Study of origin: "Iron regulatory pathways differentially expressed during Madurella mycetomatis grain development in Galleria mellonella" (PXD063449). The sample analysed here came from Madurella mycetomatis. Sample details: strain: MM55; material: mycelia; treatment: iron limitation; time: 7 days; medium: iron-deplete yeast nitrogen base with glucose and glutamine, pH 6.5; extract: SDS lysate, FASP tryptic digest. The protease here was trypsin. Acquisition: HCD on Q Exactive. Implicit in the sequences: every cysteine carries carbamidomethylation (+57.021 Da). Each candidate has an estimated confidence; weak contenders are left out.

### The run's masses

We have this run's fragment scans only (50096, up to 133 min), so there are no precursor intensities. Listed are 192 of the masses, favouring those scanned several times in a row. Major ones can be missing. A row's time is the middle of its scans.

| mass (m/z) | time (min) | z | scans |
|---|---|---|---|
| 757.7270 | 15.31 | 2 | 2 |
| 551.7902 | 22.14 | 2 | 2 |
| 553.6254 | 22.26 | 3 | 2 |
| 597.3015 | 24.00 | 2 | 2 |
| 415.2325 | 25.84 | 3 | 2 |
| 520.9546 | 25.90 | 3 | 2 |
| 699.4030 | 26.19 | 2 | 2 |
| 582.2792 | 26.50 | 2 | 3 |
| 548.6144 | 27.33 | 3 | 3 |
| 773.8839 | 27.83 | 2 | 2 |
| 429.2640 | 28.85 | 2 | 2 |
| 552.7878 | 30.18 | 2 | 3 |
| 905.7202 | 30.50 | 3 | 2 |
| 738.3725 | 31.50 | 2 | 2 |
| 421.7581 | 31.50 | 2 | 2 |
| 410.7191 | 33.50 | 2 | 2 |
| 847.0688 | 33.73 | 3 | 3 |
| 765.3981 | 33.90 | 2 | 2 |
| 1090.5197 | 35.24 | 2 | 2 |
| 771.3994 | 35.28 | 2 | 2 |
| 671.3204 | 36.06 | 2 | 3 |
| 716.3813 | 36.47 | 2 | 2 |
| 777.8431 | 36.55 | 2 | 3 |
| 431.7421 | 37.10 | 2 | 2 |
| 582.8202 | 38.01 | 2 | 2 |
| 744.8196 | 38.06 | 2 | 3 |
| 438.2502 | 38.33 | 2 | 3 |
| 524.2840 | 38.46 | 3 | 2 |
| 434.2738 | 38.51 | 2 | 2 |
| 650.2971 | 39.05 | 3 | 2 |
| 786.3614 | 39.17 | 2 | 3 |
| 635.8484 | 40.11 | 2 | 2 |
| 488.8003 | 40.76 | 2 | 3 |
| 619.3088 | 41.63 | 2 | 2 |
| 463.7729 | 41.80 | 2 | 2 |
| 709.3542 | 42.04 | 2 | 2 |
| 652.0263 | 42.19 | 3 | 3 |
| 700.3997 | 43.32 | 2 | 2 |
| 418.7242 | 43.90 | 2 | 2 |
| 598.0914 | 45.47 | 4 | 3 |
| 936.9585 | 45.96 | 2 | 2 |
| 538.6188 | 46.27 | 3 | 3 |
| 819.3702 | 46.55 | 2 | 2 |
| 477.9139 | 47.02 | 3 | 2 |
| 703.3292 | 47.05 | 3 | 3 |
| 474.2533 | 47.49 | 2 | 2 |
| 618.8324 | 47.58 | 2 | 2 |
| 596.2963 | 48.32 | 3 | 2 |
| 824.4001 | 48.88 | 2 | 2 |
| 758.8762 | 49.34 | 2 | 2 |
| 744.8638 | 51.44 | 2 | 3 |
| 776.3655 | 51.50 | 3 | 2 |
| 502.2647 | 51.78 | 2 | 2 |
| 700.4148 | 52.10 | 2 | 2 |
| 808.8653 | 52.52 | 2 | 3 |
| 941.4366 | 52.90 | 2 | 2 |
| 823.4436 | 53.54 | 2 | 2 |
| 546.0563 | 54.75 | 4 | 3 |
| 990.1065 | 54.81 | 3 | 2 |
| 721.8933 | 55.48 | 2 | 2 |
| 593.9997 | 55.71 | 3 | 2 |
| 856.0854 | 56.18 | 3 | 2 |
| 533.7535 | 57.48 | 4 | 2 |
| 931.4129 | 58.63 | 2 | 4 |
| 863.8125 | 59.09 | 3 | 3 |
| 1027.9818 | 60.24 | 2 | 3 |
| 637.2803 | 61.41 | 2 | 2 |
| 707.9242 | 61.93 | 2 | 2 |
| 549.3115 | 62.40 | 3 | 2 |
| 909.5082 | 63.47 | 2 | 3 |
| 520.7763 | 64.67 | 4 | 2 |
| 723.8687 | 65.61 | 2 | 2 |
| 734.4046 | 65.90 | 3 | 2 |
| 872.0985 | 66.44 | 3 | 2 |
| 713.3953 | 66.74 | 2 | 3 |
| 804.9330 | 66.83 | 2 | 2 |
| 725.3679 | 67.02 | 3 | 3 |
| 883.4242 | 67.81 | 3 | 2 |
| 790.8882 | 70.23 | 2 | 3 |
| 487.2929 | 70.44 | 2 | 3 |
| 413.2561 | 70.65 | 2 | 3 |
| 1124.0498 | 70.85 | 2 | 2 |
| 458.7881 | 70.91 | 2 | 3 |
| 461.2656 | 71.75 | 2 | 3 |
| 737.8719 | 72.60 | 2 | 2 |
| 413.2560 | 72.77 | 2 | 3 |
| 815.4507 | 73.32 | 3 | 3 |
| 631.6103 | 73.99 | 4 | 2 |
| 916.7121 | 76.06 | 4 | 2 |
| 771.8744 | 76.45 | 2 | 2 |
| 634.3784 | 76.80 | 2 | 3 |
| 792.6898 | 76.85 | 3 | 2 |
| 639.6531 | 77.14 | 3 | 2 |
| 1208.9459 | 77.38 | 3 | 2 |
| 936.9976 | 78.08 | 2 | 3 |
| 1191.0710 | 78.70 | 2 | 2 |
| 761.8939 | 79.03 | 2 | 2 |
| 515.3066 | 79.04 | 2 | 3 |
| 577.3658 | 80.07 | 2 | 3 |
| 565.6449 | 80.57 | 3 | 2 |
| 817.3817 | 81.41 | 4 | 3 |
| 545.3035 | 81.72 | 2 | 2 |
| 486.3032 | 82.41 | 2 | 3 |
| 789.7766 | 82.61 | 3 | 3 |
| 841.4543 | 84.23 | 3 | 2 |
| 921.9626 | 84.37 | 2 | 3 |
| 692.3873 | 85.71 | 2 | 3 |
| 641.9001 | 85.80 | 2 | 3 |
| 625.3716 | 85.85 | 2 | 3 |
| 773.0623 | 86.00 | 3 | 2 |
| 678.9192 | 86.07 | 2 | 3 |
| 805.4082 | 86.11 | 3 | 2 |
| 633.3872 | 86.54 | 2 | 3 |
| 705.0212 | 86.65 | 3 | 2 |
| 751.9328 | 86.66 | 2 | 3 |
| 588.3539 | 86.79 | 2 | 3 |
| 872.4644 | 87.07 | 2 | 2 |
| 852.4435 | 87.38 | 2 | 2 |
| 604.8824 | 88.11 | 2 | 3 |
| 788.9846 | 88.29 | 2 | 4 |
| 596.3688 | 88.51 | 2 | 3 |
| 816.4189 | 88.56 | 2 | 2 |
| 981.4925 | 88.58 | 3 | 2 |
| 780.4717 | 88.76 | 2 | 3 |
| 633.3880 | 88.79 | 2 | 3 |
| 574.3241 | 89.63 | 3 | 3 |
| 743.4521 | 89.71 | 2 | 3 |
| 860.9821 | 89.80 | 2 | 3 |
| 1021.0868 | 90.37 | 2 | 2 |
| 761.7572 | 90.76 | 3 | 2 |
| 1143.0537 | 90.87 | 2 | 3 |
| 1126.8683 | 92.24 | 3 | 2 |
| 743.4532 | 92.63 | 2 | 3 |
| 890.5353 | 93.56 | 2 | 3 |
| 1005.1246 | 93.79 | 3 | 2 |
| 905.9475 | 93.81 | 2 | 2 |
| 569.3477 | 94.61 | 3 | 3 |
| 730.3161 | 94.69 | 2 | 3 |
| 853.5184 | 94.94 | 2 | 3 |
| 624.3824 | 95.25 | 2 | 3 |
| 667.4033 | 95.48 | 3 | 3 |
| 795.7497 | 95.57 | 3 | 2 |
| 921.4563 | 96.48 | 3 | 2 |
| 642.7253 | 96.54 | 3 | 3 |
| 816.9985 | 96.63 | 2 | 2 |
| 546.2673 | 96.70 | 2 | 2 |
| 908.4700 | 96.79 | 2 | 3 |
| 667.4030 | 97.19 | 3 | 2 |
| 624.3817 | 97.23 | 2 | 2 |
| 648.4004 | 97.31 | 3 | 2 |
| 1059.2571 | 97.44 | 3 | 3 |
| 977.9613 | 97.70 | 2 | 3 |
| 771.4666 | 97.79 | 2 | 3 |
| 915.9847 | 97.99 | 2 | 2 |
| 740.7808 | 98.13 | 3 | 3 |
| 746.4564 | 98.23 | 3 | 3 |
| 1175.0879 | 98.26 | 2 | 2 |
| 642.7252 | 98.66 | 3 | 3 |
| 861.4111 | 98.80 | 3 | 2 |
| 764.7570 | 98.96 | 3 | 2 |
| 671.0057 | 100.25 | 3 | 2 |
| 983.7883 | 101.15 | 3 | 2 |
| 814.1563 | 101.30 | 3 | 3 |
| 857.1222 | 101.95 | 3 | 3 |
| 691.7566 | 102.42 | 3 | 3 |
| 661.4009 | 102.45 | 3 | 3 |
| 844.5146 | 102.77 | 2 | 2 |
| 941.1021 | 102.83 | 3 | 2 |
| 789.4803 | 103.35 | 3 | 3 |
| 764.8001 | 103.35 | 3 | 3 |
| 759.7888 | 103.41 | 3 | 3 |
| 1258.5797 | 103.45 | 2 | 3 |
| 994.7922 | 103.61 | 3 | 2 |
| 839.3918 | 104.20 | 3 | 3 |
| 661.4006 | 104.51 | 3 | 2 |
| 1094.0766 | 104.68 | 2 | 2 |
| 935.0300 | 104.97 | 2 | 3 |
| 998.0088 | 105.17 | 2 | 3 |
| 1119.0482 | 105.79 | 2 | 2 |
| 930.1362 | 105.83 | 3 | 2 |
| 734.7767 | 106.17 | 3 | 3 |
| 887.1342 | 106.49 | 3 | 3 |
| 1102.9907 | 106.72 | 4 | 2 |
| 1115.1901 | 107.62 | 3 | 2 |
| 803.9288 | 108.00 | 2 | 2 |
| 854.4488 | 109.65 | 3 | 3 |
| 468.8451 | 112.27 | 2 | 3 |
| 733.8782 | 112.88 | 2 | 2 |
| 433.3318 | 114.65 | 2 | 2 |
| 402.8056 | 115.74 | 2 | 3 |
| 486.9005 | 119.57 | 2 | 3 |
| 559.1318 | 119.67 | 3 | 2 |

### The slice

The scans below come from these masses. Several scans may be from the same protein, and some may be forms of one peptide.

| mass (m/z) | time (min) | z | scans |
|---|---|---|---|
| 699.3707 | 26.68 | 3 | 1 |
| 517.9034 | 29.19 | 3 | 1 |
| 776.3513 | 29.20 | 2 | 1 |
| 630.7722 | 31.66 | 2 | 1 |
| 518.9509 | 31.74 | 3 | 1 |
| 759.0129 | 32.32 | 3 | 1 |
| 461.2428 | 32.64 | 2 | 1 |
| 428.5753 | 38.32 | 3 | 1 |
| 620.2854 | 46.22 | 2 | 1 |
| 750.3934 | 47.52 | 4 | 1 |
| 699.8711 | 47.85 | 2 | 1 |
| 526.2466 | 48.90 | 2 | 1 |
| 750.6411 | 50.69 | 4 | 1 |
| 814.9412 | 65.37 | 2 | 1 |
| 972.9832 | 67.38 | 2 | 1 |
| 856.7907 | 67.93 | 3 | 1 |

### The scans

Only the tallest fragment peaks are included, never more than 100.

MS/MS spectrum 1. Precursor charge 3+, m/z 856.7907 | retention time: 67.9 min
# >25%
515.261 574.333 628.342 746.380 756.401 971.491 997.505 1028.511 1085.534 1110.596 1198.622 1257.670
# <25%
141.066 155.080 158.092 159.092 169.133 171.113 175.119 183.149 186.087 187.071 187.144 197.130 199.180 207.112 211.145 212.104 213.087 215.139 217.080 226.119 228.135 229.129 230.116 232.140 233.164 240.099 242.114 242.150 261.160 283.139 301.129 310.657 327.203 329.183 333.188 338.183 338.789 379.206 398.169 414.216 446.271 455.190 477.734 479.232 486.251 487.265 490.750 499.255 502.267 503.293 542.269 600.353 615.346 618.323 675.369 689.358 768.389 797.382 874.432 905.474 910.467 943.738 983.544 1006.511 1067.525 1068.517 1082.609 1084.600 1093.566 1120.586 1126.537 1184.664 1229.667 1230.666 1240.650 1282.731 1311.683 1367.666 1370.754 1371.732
Ranked matches:
1. TIYHIQPSGLFIIGGPQGDAGLTGR	0.99
What each peak is: 155.080 (internal GP); 158.092 (y1-NH3); 171.113 (internal GL); 175.119 (y1); 186.087 (internal QG); 187.071 (internal DA); 187.144 (a2); 197.130 (b2-H2O); 212.104 (internal GGP); 215.139 (b2); 226.119 (internal QP); 228.135 (internal IGG); 232.140 (y2); 233.164 (internal LF-CO); 242.114 (internal PSG); 242.150 (internal IQ); 261.160 (internal LF); 283.139 (internal GPQ); 301.129 (internal YH); 329.183 (internal GLTG); 333.188 (y3); 379.206 (internal HIQ); 398.169 (internal PQGD); 414.216 (internal IYH); 446.271 (y4); 477.734 (y10-NH3 2+); 486.251 (y10 2+); 487.265 (a4); 490.750 (b9-NH3 2+); 499.255 (b9 2+); 502.267 (internal PSGLF); 503.293 (y5); 515.261 (b4); 542.269 (internal YHIQ); 574.333 (y6); 600.353 (a5); 615.346 (internal PSGLFI); 628.342 (b5); 689.358 (y7); 746.380 (y8); 756.401 (b6); 874.432 (y9); 971.491 (y10); 997.505 (b9); 1028.511 (y11); 1067.525 (y12-H2O); 1068.517 (y12-NH3); 1085.534 (y12); 1093.566 (b10-NH3); 1110.596 (b10); 1198.622 (y13); 1229.667 (a11); 1230.666 (a11 M+1); 1240.650 (b11-NH3); 1257.670 (b11); 1370.754 (b12)

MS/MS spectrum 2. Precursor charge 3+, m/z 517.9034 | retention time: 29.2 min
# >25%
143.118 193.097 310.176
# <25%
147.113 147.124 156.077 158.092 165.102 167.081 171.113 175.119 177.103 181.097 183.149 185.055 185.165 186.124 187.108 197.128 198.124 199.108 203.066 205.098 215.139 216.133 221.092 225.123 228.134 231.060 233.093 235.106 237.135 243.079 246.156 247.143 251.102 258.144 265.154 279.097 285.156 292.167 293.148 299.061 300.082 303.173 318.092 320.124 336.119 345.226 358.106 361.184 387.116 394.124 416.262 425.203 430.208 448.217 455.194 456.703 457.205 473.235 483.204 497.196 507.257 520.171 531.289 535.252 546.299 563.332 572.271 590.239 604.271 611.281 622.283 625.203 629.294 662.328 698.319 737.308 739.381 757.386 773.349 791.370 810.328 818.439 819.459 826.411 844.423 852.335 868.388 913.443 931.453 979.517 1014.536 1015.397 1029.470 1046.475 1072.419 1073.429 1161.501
Ranked matches:
1. GIGYDDSSKGFDYK	0.99
What each peak is: 143.118 (a2); 147.113 (y1); 171.113 (b2); 177.103 (internal GF-CO); 185.055 (internal DS-H2O); 186.124 (internal KG); 193.097 (internal GY-CO); 198.124 (internal SK-H2O); 203.066 (internal DS); 205.098 (internal GF); 216.133 (internal SK); 221.092 (internal GY); 228.134 (b3); 231.060 (internal DD); 251.102 (internal YD-CO); 279.097 (internal YD); 292.167 (y2-H2O); 293.148 (y2-NH3); 300.082 (internal DDS-H2O); 310.176 (y2); 318.092 (internal DDS); 320.124 (internal GFD); 336.119 (internal GYD); 394.124 (internal YDD); 425.203 (y3); 448.217 (internal KGFD); 572.271 (y4); 611.281 (y5-H2O); 629.294 (y5); 739.381 (y6-H2O); 757.386 (y6); 826.411 (y7-H2O); 844.423 (y7); 913.443 (y8-H2O); 931.453 (y8); 1046.475 (y9); 1161.501 (y10)

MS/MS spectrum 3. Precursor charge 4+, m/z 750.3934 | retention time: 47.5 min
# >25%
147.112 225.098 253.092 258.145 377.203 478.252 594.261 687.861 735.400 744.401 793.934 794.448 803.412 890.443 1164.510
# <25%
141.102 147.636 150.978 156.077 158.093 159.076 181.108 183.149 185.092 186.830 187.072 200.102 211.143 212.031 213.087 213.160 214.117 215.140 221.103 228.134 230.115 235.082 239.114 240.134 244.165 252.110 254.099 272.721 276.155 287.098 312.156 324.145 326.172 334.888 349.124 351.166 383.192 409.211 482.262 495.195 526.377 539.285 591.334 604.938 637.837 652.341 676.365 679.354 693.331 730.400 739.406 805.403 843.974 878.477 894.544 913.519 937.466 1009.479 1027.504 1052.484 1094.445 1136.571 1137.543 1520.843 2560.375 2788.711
Ranked matches:
1. HDNGAVVPLRVDTIVVSAQHSPDITTEK	0.99
What each peak is: 147.112 (y1); 159.076 (internal SA); 183.149 (internal PL-CO); 185.092 (internal SP); 200.102 (internal AQ); 211.143 (internal PL); 213.087 (internal PD); 213.160 (internal IV); 215.140 (internal TI); 225.098 (a2); 228.134 (internal GAV); 235.082 (b2-H2O); 253.092 (b2); 258.145 (y2-H2O); 276.155 (y2); 287.098 (internal DNG); 326.172 (internal PDI); 349.124 (b3-H2O); 377.203 (y3); 478.252 (y4); 495.195 (b5); 591.334 (y5); 594.261 (b6); 687.861 (b13 2+); 693.331 (b7); 735.400 (b14-H2O 2+); 744.401 (b14 2+); 793.934 (b15 2+); 803.412 (y7); 878.477 (b17-NH3 2+); 890.443 (y8); 1027.504 (y9); 1137.543 (y10-H2O)

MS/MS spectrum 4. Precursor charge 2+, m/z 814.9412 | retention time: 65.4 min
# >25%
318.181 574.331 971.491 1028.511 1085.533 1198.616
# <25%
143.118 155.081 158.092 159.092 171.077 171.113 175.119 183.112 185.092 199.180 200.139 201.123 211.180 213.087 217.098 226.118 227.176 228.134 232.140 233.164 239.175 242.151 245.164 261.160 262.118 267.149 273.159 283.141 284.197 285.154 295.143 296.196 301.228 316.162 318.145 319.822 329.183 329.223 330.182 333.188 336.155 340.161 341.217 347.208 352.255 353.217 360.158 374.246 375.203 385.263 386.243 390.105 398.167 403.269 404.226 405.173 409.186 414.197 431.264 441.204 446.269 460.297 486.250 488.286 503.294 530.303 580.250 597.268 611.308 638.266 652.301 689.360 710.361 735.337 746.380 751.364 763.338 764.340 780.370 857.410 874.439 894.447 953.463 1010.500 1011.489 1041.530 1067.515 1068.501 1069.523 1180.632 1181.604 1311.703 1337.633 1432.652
Relative to scan 1, this peptide measures about 939.48 Da lighter. Recurring here: that scan's y7, y8, y9, y10, y10 2+, y11, y12 and y13. Shifted by that mass: that scan's b10 to 171.113 (b2 here), b11 to 318.181 (b3 here), b12 to 431.264 (b4 here).
Ranked matches:
1. GLFIIGGPQGDAGLTGR	0.99
What each peak is: 143.118 (a2); 155.081 (internal GP); 158.092 (y1-NH3); 171.113 (b2); 175.119 (y1); 199.180 (internal II-CO); 226.118 (internal PQ); 227.176 (internal II); 228.134 (internal IGG); 232.140 (y2); 233.164 (internal LF-CO); 242.151 (internal AGL); 261.160 (internal LF); 283.141 (internal GPQ); 284.197 (internal IIG); 316.162 (y3-NH3); 318.181 (b3); 329.183 (internal GLTG); 333.188 (y3); 340.161 (internal GGPQ); 341.217 (internal IIGG); 374.246 (internal LFI); 398.167 (internal PQGD); 403.269 (a4); 431.264 (b4); 446.269 (y4); 486.250 (y10 2+); 503.294 (y5); 574.331 (y6); 689.360 (y7); 746.380 (y8); 857.410 (y9-NH3); 874.439 (y9); 971.491 (y10); 1010.500 (y11-H2O); 1011.489 (y11-NH3); 1028.511 (y11); 1067.515 (y12-H2O); 1068.501 (y12-NH3); 1085.533 (y12); 1198.616 (y13); 1311.703 (y14)

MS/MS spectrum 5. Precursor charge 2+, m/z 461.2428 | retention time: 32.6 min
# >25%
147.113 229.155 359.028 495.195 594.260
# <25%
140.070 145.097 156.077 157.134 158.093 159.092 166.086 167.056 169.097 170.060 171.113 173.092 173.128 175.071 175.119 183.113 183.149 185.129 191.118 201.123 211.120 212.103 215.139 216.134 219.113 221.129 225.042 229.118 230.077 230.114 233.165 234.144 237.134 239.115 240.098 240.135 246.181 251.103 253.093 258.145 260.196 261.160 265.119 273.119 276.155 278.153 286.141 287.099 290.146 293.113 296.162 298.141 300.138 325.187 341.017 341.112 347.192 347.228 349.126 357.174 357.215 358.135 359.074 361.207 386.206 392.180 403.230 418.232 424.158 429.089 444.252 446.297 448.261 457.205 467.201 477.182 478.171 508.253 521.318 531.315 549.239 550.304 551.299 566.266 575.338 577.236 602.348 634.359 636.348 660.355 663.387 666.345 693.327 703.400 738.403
Against scan 3, this peptide measures about 2077.07 Da lighter. Recurring here: that scan's b2, b5, b6 and b7.
Ranked matches:
1. HDNGAVVPL	0.95
What each peak is: 229.155 (y2); 253.093 (b2); 287.099 (internal DNG); 349.126 (b3-H2O); 358.135 (internal DNGA); 424.158 (b4); 467.201 (a5); 477.182 (b5-H2O); 478.171 (b5-NH3); 495.195 (b5); 566.266 (a6); 577.236 (b6-NH3); 594.260 (b6); 693.327 (b7)

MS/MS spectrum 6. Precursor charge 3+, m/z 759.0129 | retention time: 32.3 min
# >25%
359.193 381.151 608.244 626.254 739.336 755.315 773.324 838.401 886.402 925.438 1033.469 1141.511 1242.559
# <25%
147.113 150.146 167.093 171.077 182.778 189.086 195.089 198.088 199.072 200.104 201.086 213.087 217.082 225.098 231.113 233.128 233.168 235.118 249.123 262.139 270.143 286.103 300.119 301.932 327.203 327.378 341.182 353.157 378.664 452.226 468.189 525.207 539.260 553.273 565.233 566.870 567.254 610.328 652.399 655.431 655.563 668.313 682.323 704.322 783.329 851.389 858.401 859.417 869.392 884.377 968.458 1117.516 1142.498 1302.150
Ranked matches:
1. HSNEGTFLFTSESVGEGHPDK	0.99
What each peak is: 147.113 (y1); 167.093 (internal GH-CO); 171.077 (internal TS-H2O); 189.086 (internal TS); 195.089 (internal GH); 199.072 (internal SE-H2O); 213.087 (internal PD); 217.082 (internal SE); 225.098 (b2); 231.113 (internal TF-H2O); 235.118 (internal HP); 249.123 (internal TF); 262.139 (y2); 341.182 (y3-H2O); 359.193 (y3); 381.151 (internal GEGH); 468.189 (b4); 525.207 (b5); 553.273 (y5); 608.244 (b6-H2O); 626.254 (b6); 739.336 (y7); 755.315 (b7-H2O); 773.324 (b7); 838.401 (y8); 886.402 (b8); 925.438 (y9); 1033.469 (b9); 1141.511 (y11); 1242.559 (y12)

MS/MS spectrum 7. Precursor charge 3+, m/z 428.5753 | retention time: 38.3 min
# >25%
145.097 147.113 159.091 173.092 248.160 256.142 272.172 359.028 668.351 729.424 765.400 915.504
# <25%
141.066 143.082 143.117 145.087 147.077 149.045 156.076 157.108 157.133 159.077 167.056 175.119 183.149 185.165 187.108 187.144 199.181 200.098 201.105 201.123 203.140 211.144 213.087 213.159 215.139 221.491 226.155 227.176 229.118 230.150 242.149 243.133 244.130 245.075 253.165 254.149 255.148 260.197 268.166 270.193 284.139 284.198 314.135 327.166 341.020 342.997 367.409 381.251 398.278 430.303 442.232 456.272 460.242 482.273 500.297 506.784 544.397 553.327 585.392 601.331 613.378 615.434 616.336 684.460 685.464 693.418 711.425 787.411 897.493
Ranked matches:
1. GTLPWLRPDTK	0.99
What each peak is: 141.066 (b2-H2O); 147.113 (y1); 159.077 (b2); 159.091 (imm(W)); 173.092 (y3-H2O 2+); 230.150 (y2-H2O); 248.160 (y2); 254.149 (b3-H2O); 314.135 (internal PDT); 442.232 (y4-H2O); 456.272 (internal WLR); 460.242 (y4); 482.273 (internal LRPD); 506.784 (y8 2+); 553.327 (internal PWLR); 616.336 (y5); 711.425 (y6-H2O); 729.424 (y6); 765.400 (internal PWLRPD); 897.493 (y7-H2O); 915.504 (y7)

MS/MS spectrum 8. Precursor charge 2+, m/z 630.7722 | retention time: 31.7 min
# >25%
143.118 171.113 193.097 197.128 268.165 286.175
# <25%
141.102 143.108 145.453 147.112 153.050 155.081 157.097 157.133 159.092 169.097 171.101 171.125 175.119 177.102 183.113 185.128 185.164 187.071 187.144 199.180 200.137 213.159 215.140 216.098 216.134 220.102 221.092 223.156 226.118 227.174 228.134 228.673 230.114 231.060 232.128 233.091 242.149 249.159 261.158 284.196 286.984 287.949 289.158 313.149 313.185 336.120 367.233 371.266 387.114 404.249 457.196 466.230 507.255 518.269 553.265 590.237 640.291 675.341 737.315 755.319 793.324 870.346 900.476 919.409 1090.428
Relative to scan 2, the neutral mass is about 291.16 Da lighter. The peaks in common include that scan's b2 and b3. Moved by the same mass: scan 2's y6 to 466.230 (y4 here), y7 to 553.265 (y5 here), y8 to 640.291 (y6 here), y9 to 755.319 (y7 here), y10 to 870.346 (y8 here).
Ranked matches:
1. GIGYDDSSKGFD	0.99
What each peak is: 143.118 (a2); 171.113 (b2); 200.137 (a3); 228.134 (b3); 336.120 (internal GYD); 466.230 (y4); 553.265 (y5); 640.291 (y6); 737.315 (y7-H2O); 755.319 (y7); 870.346 (y8); 1090.428 (y10)

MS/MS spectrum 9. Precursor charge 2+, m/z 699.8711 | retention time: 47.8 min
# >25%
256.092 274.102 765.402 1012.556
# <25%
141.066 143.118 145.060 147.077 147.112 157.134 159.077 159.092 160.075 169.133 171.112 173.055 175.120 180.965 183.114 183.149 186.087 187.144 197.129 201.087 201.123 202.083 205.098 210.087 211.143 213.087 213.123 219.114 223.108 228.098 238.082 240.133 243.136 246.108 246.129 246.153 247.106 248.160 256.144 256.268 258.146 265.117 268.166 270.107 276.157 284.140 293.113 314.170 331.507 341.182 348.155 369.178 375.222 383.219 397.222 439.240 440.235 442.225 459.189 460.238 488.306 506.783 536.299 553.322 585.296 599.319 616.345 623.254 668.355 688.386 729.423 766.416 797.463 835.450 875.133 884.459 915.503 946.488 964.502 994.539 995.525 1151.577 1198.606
Relative to scan 7, the neutral mass is about 115.02 Da heavier. Shared peaks include that scan's y1, y2, y4, y5, y6, y7 and y8 2+. Shifted by that mass: that scan's b2 to 274.102 (b3 here).
Ranked matches:
1. DGTLPWLRPDTK	0.99
What each peak is: 141.066 (internal GT-H2O); 145.060 (a2); 147.112 (y1); 159.077 (internal GT); 159.092 (imm(W)); 173.055 (b2); 183.149 (internal LP-CO); 211.143 (internal LP); 213.087 (internal PD); 246.108 (a3); 248.160 (y2); 256.092 (b3-H2O); 256.144 (internal PW-CO); 274.102 (b3); 284.140 (internal PW); 369.178 (b4-H2O); 397.222 (internal LPW); 442.225 (y4-H2O); 460.238 (y4); 506.783 (y8 2+); 553.322 (internal PWLR); 599.319 (y5-NH3); 616.345 (y5); 729.423 (y6); 765.402 (internal PWLRPD); 915.503 (y7); 994.539 (y8-H2O); 995.525 (y8-NH3); 1012.556 (y8); 1151.577 (b10)
Probable co-eluting peptide: AGGSYEFAEIVEK, 2+, precursor 700.34. Ions: 186.087 (b3); 276.157 (y2); 375.222 (y3); 488.306 (y4); 688.386 (y6); 835.450 (y7); 964.502 (y8)

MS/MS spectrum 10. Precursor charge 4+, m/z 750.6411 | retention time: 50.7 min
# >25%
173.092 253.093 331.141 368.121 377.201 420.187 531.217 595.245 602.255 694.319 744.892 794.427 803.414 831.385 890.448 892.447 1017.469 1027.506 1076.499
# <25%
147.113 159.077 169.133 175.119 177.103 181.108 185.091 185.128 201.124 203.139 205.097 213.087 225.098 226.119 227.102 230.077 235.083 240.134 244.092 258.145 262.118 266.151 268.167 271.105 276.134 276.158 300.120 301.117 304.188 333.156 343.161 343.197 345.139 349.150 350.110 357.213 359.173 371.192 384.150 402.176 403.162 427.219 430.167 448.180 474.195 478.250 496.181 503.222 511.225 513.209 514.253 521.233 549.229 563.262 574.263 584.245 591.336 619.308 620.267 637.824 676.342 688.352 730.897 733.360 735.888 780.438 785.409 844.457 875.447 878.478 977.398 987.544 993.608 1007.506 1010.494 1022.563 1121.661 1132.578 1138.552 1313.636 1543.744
Compared with scan 3, the neutral mass is about 0.99 Da heavier. Shared peaks include scan 3's y1, y2, y3, y4, y5, y7, y8 and y9. Moved by the same mass, divided by the ion's charge: scan 3's b5 to 496.181, b6 to 595.245, b7 to 694.319, b13 2+ to 688.352, b14 2+ to 744.892.
Ranked matches:
1. HDN[Deamidated]GAVVPLRVDTIVVSAQHSPDITTEK	0.98
What each peak is: 147.113 (y1); 225.098 (a2); 235.083 (b2-H2O); 244.092 (internal N[Deamidated]GA); 253.093 (b2); 258.145 (y2-H2O); 276.158 (y2); 300.120 (internal SPD); 343.161 (internal N[Deamidated]GAV); 350.110 (b3-H2O); 357.213 (internal VVSA); 368.121 (b3); 377.201 (y3); 427.219 (internal PDIT); 478.250 (y4); 496.181 (b5); 514.253 (y9 2+); 591.336 (y5); 595.245 (b6); 637.824 (b12 2+); 688.352 (b13 2+); 694.319 (b7); 735.888 (b14-H2O 2+); 744.892 (b14 2+); 785.409 (y7-H2O); 794.427 (b15 2+); 803.414 (y7); 878.478 (b17-H2O 2+); 890.448 (y8); 1027.506 (y9); 1138.552 (y10-NH3); 1313.636 (y12)

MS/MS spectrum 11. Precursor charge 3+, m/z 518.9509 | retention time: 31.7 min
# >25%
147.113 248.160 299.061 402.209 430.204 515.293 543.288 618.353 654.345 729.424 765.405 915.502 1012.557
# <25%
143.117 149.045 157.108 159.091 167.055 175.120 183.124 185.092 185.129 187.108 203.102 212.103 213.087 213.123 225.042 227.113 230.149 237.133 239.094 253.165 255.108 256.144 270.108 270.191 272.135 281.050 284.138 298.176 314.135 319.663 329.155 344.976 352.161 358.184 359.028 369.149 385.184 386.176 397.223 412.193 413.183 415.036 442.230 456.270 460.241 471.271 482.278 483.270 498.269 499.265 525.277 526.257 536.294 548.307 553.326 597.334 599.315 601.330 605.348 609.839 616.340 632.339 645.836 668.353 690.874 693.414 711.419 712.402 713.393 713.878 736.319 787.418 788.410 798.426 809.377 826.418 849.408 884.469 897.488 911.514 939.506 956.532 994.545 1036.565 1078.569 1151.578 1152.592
Compared with scan 9, the neutral mass is about 156.10 Da heavier. Shared peaks include that scan's y1, y2, y4, y5, y6, y7 and y8. Shifted by that mass: that scan's b2 to 329.155 (b3 here), b3 to 430.204 (b4 here).
Ranked matches:
1. RDGTLPWLRPDTK	0.99
What each peak is: 147.113 (y1); 159.091 (imm(W)); 185.092 (internal PD-CO); 213.087 (internal PD); 230.149 (y2-H2O); 248.160 (y2); 255.108 (b2-NH3); 256.144 (internal PW-CO); 270.191 (internal LR); 272.135 (b2); 284.138 (internal PW); 314.135 (internal PDT); 329.155 (b3); 397.223 (internal LPW); 402.209 (a4); 412.193 (b4-H2O); 430.204 (b4); 442.230 (y4-H2O); 456.270 (internal WLR); 460.241 (y4); 498.269 (y8-NH3 2+); 515.293 (a5); 525.277 (b5-H2O); 526.257 (b5-NH3); 543.288 (b5); 548.307 (b9 2+); 553.326 (internal PWLR); 599.315 (y5-NH3); 616.340 (y5); 645.836 (b11-NH3 2+); 654.345 (b11 2+); 711.419 (y6-H2O); 712.402 (y6-NH3); 729.424 (y6); 765.405 (internal PWLRPD); 798.426 (a7); 826.418 (b7); 897.488 (y7-H2O); 911.514 (a8); 915.502 (y7); 939.506 (b8); 994.545 (y8-H2O); 1012.557 (y8); 1078.569 (b9-NH3)

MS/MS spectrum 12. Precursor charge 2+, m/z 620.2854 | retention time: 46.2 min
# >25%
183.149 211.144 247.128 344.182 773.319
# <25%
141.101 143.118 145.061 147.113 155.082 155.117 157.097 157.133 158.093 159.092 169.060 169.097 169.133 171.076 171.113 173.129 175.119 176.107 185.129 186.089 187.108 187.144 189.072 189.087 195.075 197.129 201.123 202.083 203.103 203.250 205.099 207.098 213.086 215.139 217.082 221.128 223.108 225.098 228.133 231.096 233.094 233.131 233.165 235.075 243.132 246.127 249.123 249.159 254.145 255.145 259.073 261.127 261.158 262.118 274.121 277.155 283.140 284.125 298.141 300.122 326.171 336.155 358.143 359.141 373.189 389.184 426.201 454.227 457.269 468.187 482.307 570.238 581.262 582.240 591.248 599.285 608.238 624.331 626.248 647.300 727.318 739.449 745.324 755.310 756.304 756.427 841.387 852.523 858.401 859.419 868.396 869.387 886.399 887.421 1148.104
Relative to scan 6, the neutral mass is about 1035.46 Da lighter. Recurring here: that scan's b2, b4, b6, b7 and b8. Shifted by that mass: that scan's y12 to 207.098 (y2 here).
Ranked matches:
1. HSNEGTFLFTS	0.99
What each peak is: 189.087 (y2-H2O); 207.098 (y2); 225.098 (b2); 336.155 (y3-H2O); 468.187 (b4); 608.238 (b6-H2O); 626.248 (b6); 745.324 (a7); 755.310 (b7-H2O); 756.304 (b7-NH3); 773.319 (b7); 868.396 (b8-H2O); 869.387 (b8-NH3); 886.399 (b8)

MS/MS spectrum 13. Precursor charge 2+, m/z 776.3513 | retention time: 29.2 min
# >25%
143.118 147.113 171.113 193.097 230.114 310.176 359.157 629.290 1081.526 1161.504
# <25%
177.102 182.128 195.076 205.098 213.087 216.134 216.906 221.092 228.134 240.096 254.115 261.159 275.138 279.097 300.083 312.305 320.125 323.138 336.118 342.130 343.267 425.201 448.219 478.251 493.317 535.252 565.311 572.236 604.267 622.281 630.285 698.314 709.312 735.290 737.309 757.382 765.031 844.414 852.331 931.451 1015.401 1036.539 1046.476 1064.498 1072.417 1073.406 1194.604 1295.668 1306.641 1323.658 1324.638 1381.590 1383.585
The same neutral mass as scan 2, at another charge and at about the same time. The peaks in common include that scan's y2, y3, y5, y6, y7, y8, y9 and y10.
Ranked matches:
1. GIGYDDSSKGFDYK	0.99
What each peak is: 143.118 (a2); 147.113 (y1); 171.113 (b2); 177.102 (internal GF-CO); 193.097 (internal GY-CO); 205.098 (internal GF); 216.134 (internal SK); 221.092 (internal GY); 228.134 (b3); 279.097 (internal YD); 310.176 (y2); 320.125 (internal GFD); 336.118 (internal GYD); 425.201 (y3); 448.219 (internal KGFD); 629.290 (y5); 757.382 (y6); 844.414 (y7); 931.451 (y8); 1046.476 (y9); 1161.504 (y10); 1381.590 (y12)

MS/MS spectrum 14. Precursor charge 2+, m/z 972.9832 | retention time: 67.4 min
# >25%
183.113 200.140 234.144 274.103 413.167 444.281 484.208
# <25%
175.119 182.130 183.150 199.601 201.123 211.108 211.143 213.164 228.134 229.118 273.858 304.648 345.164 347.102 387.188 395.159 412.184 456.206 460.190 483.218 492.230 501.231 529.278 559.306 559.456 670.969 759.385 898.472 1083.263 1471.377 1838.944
Ranked matches:
1. QVSDAILDACLAEDPLSK	0.90
What each peak is: 183.113 (internal LS-H2O); 183.150 (internal PL-CO); 200.140 (a2); 201.123 (internal LS); 211.108 (b2-NH3); 211.143 (internal PL); 228.134 (b2); 229.118 (internal LD); 234.144 (y2); 274.103 (internal SDA); 347.102 (internal DAC); 387.188 (internal SDAI); 412.184 (b4-H2O); 413.167 (b4-NH3); 444.281 (y4); 483.218 (b5-H2O); 484.208 (b5-NH3); 501.231 (b5); 559.306 (y5); 759.385 (y7)

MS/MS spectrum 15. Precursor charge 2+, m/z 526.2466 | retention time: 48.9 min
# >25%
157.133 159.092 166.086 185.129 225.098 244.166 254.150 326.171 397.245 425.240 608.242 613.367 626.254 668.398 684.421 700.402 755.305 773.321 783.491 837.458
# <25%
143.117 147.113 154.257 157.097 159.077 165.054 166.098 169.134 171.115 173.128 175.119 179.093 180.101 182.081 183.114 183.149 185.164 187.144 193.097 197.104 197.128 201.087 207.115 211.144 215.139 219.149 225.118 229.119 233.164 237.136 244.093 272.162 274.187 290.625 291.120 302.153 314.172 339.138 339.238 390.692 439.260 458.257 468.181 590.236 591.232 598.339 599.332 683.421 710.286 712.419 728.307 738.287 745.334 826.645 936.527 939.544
Against scan 12, this peptide measures about 188.08 Da lighter. Shared peaks include scan 12's b2, b4, b6 and b7.
Ranked matches:
1. HSNEGTFLF	0.99
What each peak is: 166.086 (y1); 197.104 (a2); 225.098 (b2); 339.138 (b3); 468.181 (b4); 608.242 (b6-H2O); 626.254 (b6); 755.305 (b7-H2O); 773.321 (b7)

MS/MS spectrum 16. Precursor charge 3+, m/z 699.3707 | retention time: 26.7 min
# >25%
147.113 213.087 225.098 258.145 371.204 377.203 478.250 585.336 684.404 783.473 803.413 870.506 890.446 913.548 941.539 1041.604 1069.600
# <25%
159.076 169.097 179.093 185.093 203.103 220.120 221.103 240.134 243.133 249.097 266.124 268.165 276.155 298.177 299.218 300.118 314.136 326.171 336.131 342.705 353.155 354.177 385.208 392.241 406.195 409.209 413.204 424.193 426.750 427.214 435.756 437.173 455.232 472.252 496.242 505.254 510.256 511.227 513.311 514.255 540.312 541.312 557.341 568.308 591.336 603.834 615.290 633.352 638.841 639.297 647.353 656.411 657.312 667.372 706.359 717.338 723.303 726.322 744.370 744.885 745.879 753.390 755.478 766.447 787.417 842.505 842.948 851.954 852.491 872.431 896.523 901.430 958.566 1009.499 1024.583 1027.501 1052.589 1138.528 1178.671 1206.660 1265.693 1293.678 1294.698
Relative to scan 3, the neutral mass is about 902.45 Da lighter. The peaks in common include scan 3's y1, y2, y3, y4, y5, y7, y8 and y9. Shifted by that mass, divided by the ion's charge: scan 3's b15 2+ to 342.705 (b6 2+ here).
Ranked matches:
1. RVDTIVVSAQHSPDITTEK	0.99
What each peak is: 147.113 (y1); 159.076 (internal SA); 185.093 (internal SP); 203.103 (internal TT); 213.087 (internal PD); 225.098 (internal HS); 258.145 (y2-H2O); 266.124 (internal QH); 276.155 (y2); 300.118 (internal SPD); 326.171 (internal PDI); 342.705 (b6 2+); 353.155 (internal QHS); 354.177 (b3-NH3); 371.204 (b3); 377.203 (y3); 392.241 (b7 2+); 413.204 (internal SPDI); 424.193 (internal SAQH); 426.750 (b8-H2O 2+); 435.756 (b8 2+); 472.252 (b4); 478.250 (y4); 505.254 (y9-H2O 2+); 514.255 (y9 2+); 557.341 (a5); 568.308 (b5-NH3); 585.336 (b5); 591.336 (y5); 603.834 (b11 2+); 638.841 (b12-NH3 2+); 647.353 (b12 2+); 656.411 (a6); 657.312 (internal PDITTE); 667.372 (b6-NH3); 684.404 (b6); 706.359 (y6); 753.390 (b14 2+); 755.478 (a7); 766.447 (b7-NH3); 783.473 (b7); 803.413 (y7); 842.505 (a8); 852.491 (b8-H2O); 870.506 (b8); 872.431 (y8-H2O); 890.446 (y8); 913.548 (a9); 941.539 (b9); 1009.499 (y9-H2O); 1027.501 (y9); 1041.604 (a10); 1069.600 (b10); 1138.528 (y10-NH3); 1178.671 (a11); 1206.660 (b11)

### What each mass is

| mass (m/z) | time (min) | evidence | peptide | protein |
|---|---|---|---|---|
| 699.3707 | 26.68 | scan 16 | RVDTIVVSAQHSPDITTEK | S-adenosylmethionine synthase (A0A175VQG1) |
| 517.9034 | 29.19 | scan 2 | GIGYDDSSKGFDYK | S-adenosylmethionine synthase (A0A175VQG1) |
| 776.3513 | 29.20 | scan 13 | GIGYDDSSKGFDYK | S-adenosylmethionine synthase (A0A175VQG1) |
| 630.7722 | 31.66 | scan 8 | GIGYDDSSKGFD | S-adenosylmethionine synthase (A0A175VQG1) |
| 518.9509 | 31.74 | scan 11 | RDGTLPWLRPDTK | S-adenosylmethionine synthase (A0A175VQG1) |
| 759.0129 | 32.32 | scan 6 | HSNEGTFLFTSESVGEGHPDK | S-adenosylmethionine synthase (A0A175VQG1) |
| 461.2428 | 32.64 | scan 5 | HDNGAVVPL | S-adenosylmethionine synthase (A0A175VQG1) |
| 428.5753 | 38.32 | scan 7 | GTLPWLRPDTK | S-adenosylmethionine synthase (A0A175VQG1) |
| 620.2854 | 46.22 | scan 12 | HSNEGTFLFTS | S-adenosylmethionine synthase (A0A175VQG1) |
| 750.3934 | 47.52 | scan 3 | HDNGAVVPLRVDTIVVSAQHSPDITTEK | S-adenosylmethionine synthase (A0A175VQG1) |
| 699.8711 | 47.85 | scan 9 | DGTLPWLRPDTK | S-adenosylmethionine synthase (A0A175VQG1) |
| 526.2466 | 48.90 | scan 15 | HSNEGTFLF | S-adenosylmethionine synthase (A0A175VQG1) |
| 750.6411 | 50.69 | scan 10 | HDN[Deamidated]GAVVPLRVDTIVVSAQHSPDITTEK | S-adenosylmethionine synthase (A0A175VQG1) |
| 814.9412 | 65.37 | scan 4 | GLFIIGGPQGDAGLTGR | S-adenosylmethionine synthase (A0A175VQG1) |
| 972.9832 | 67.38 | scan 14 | QVSDAILDACLAEDPLSK | S-adenosylmethionine synthase (A0A175VQG1) |
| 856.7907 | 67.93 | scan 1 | TIYHIQPSGLFIIGGPQGDAGLTGR | S-adenosylmethionine synthase (A0A175VQG1) |

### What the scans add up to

- Scans 1, 2, 3, 4, 5, 6, 7, 8, 9, 10, 11, 12, 13, 14, 15 and 16: 14 peptides of S-adenosylmethionine synthase (MMYC01_209380, A0A175VQG1). These scans cover residues 22-42, 46-63, 99-112, 179-191, 200-227 and 250-274 of its 406 residues.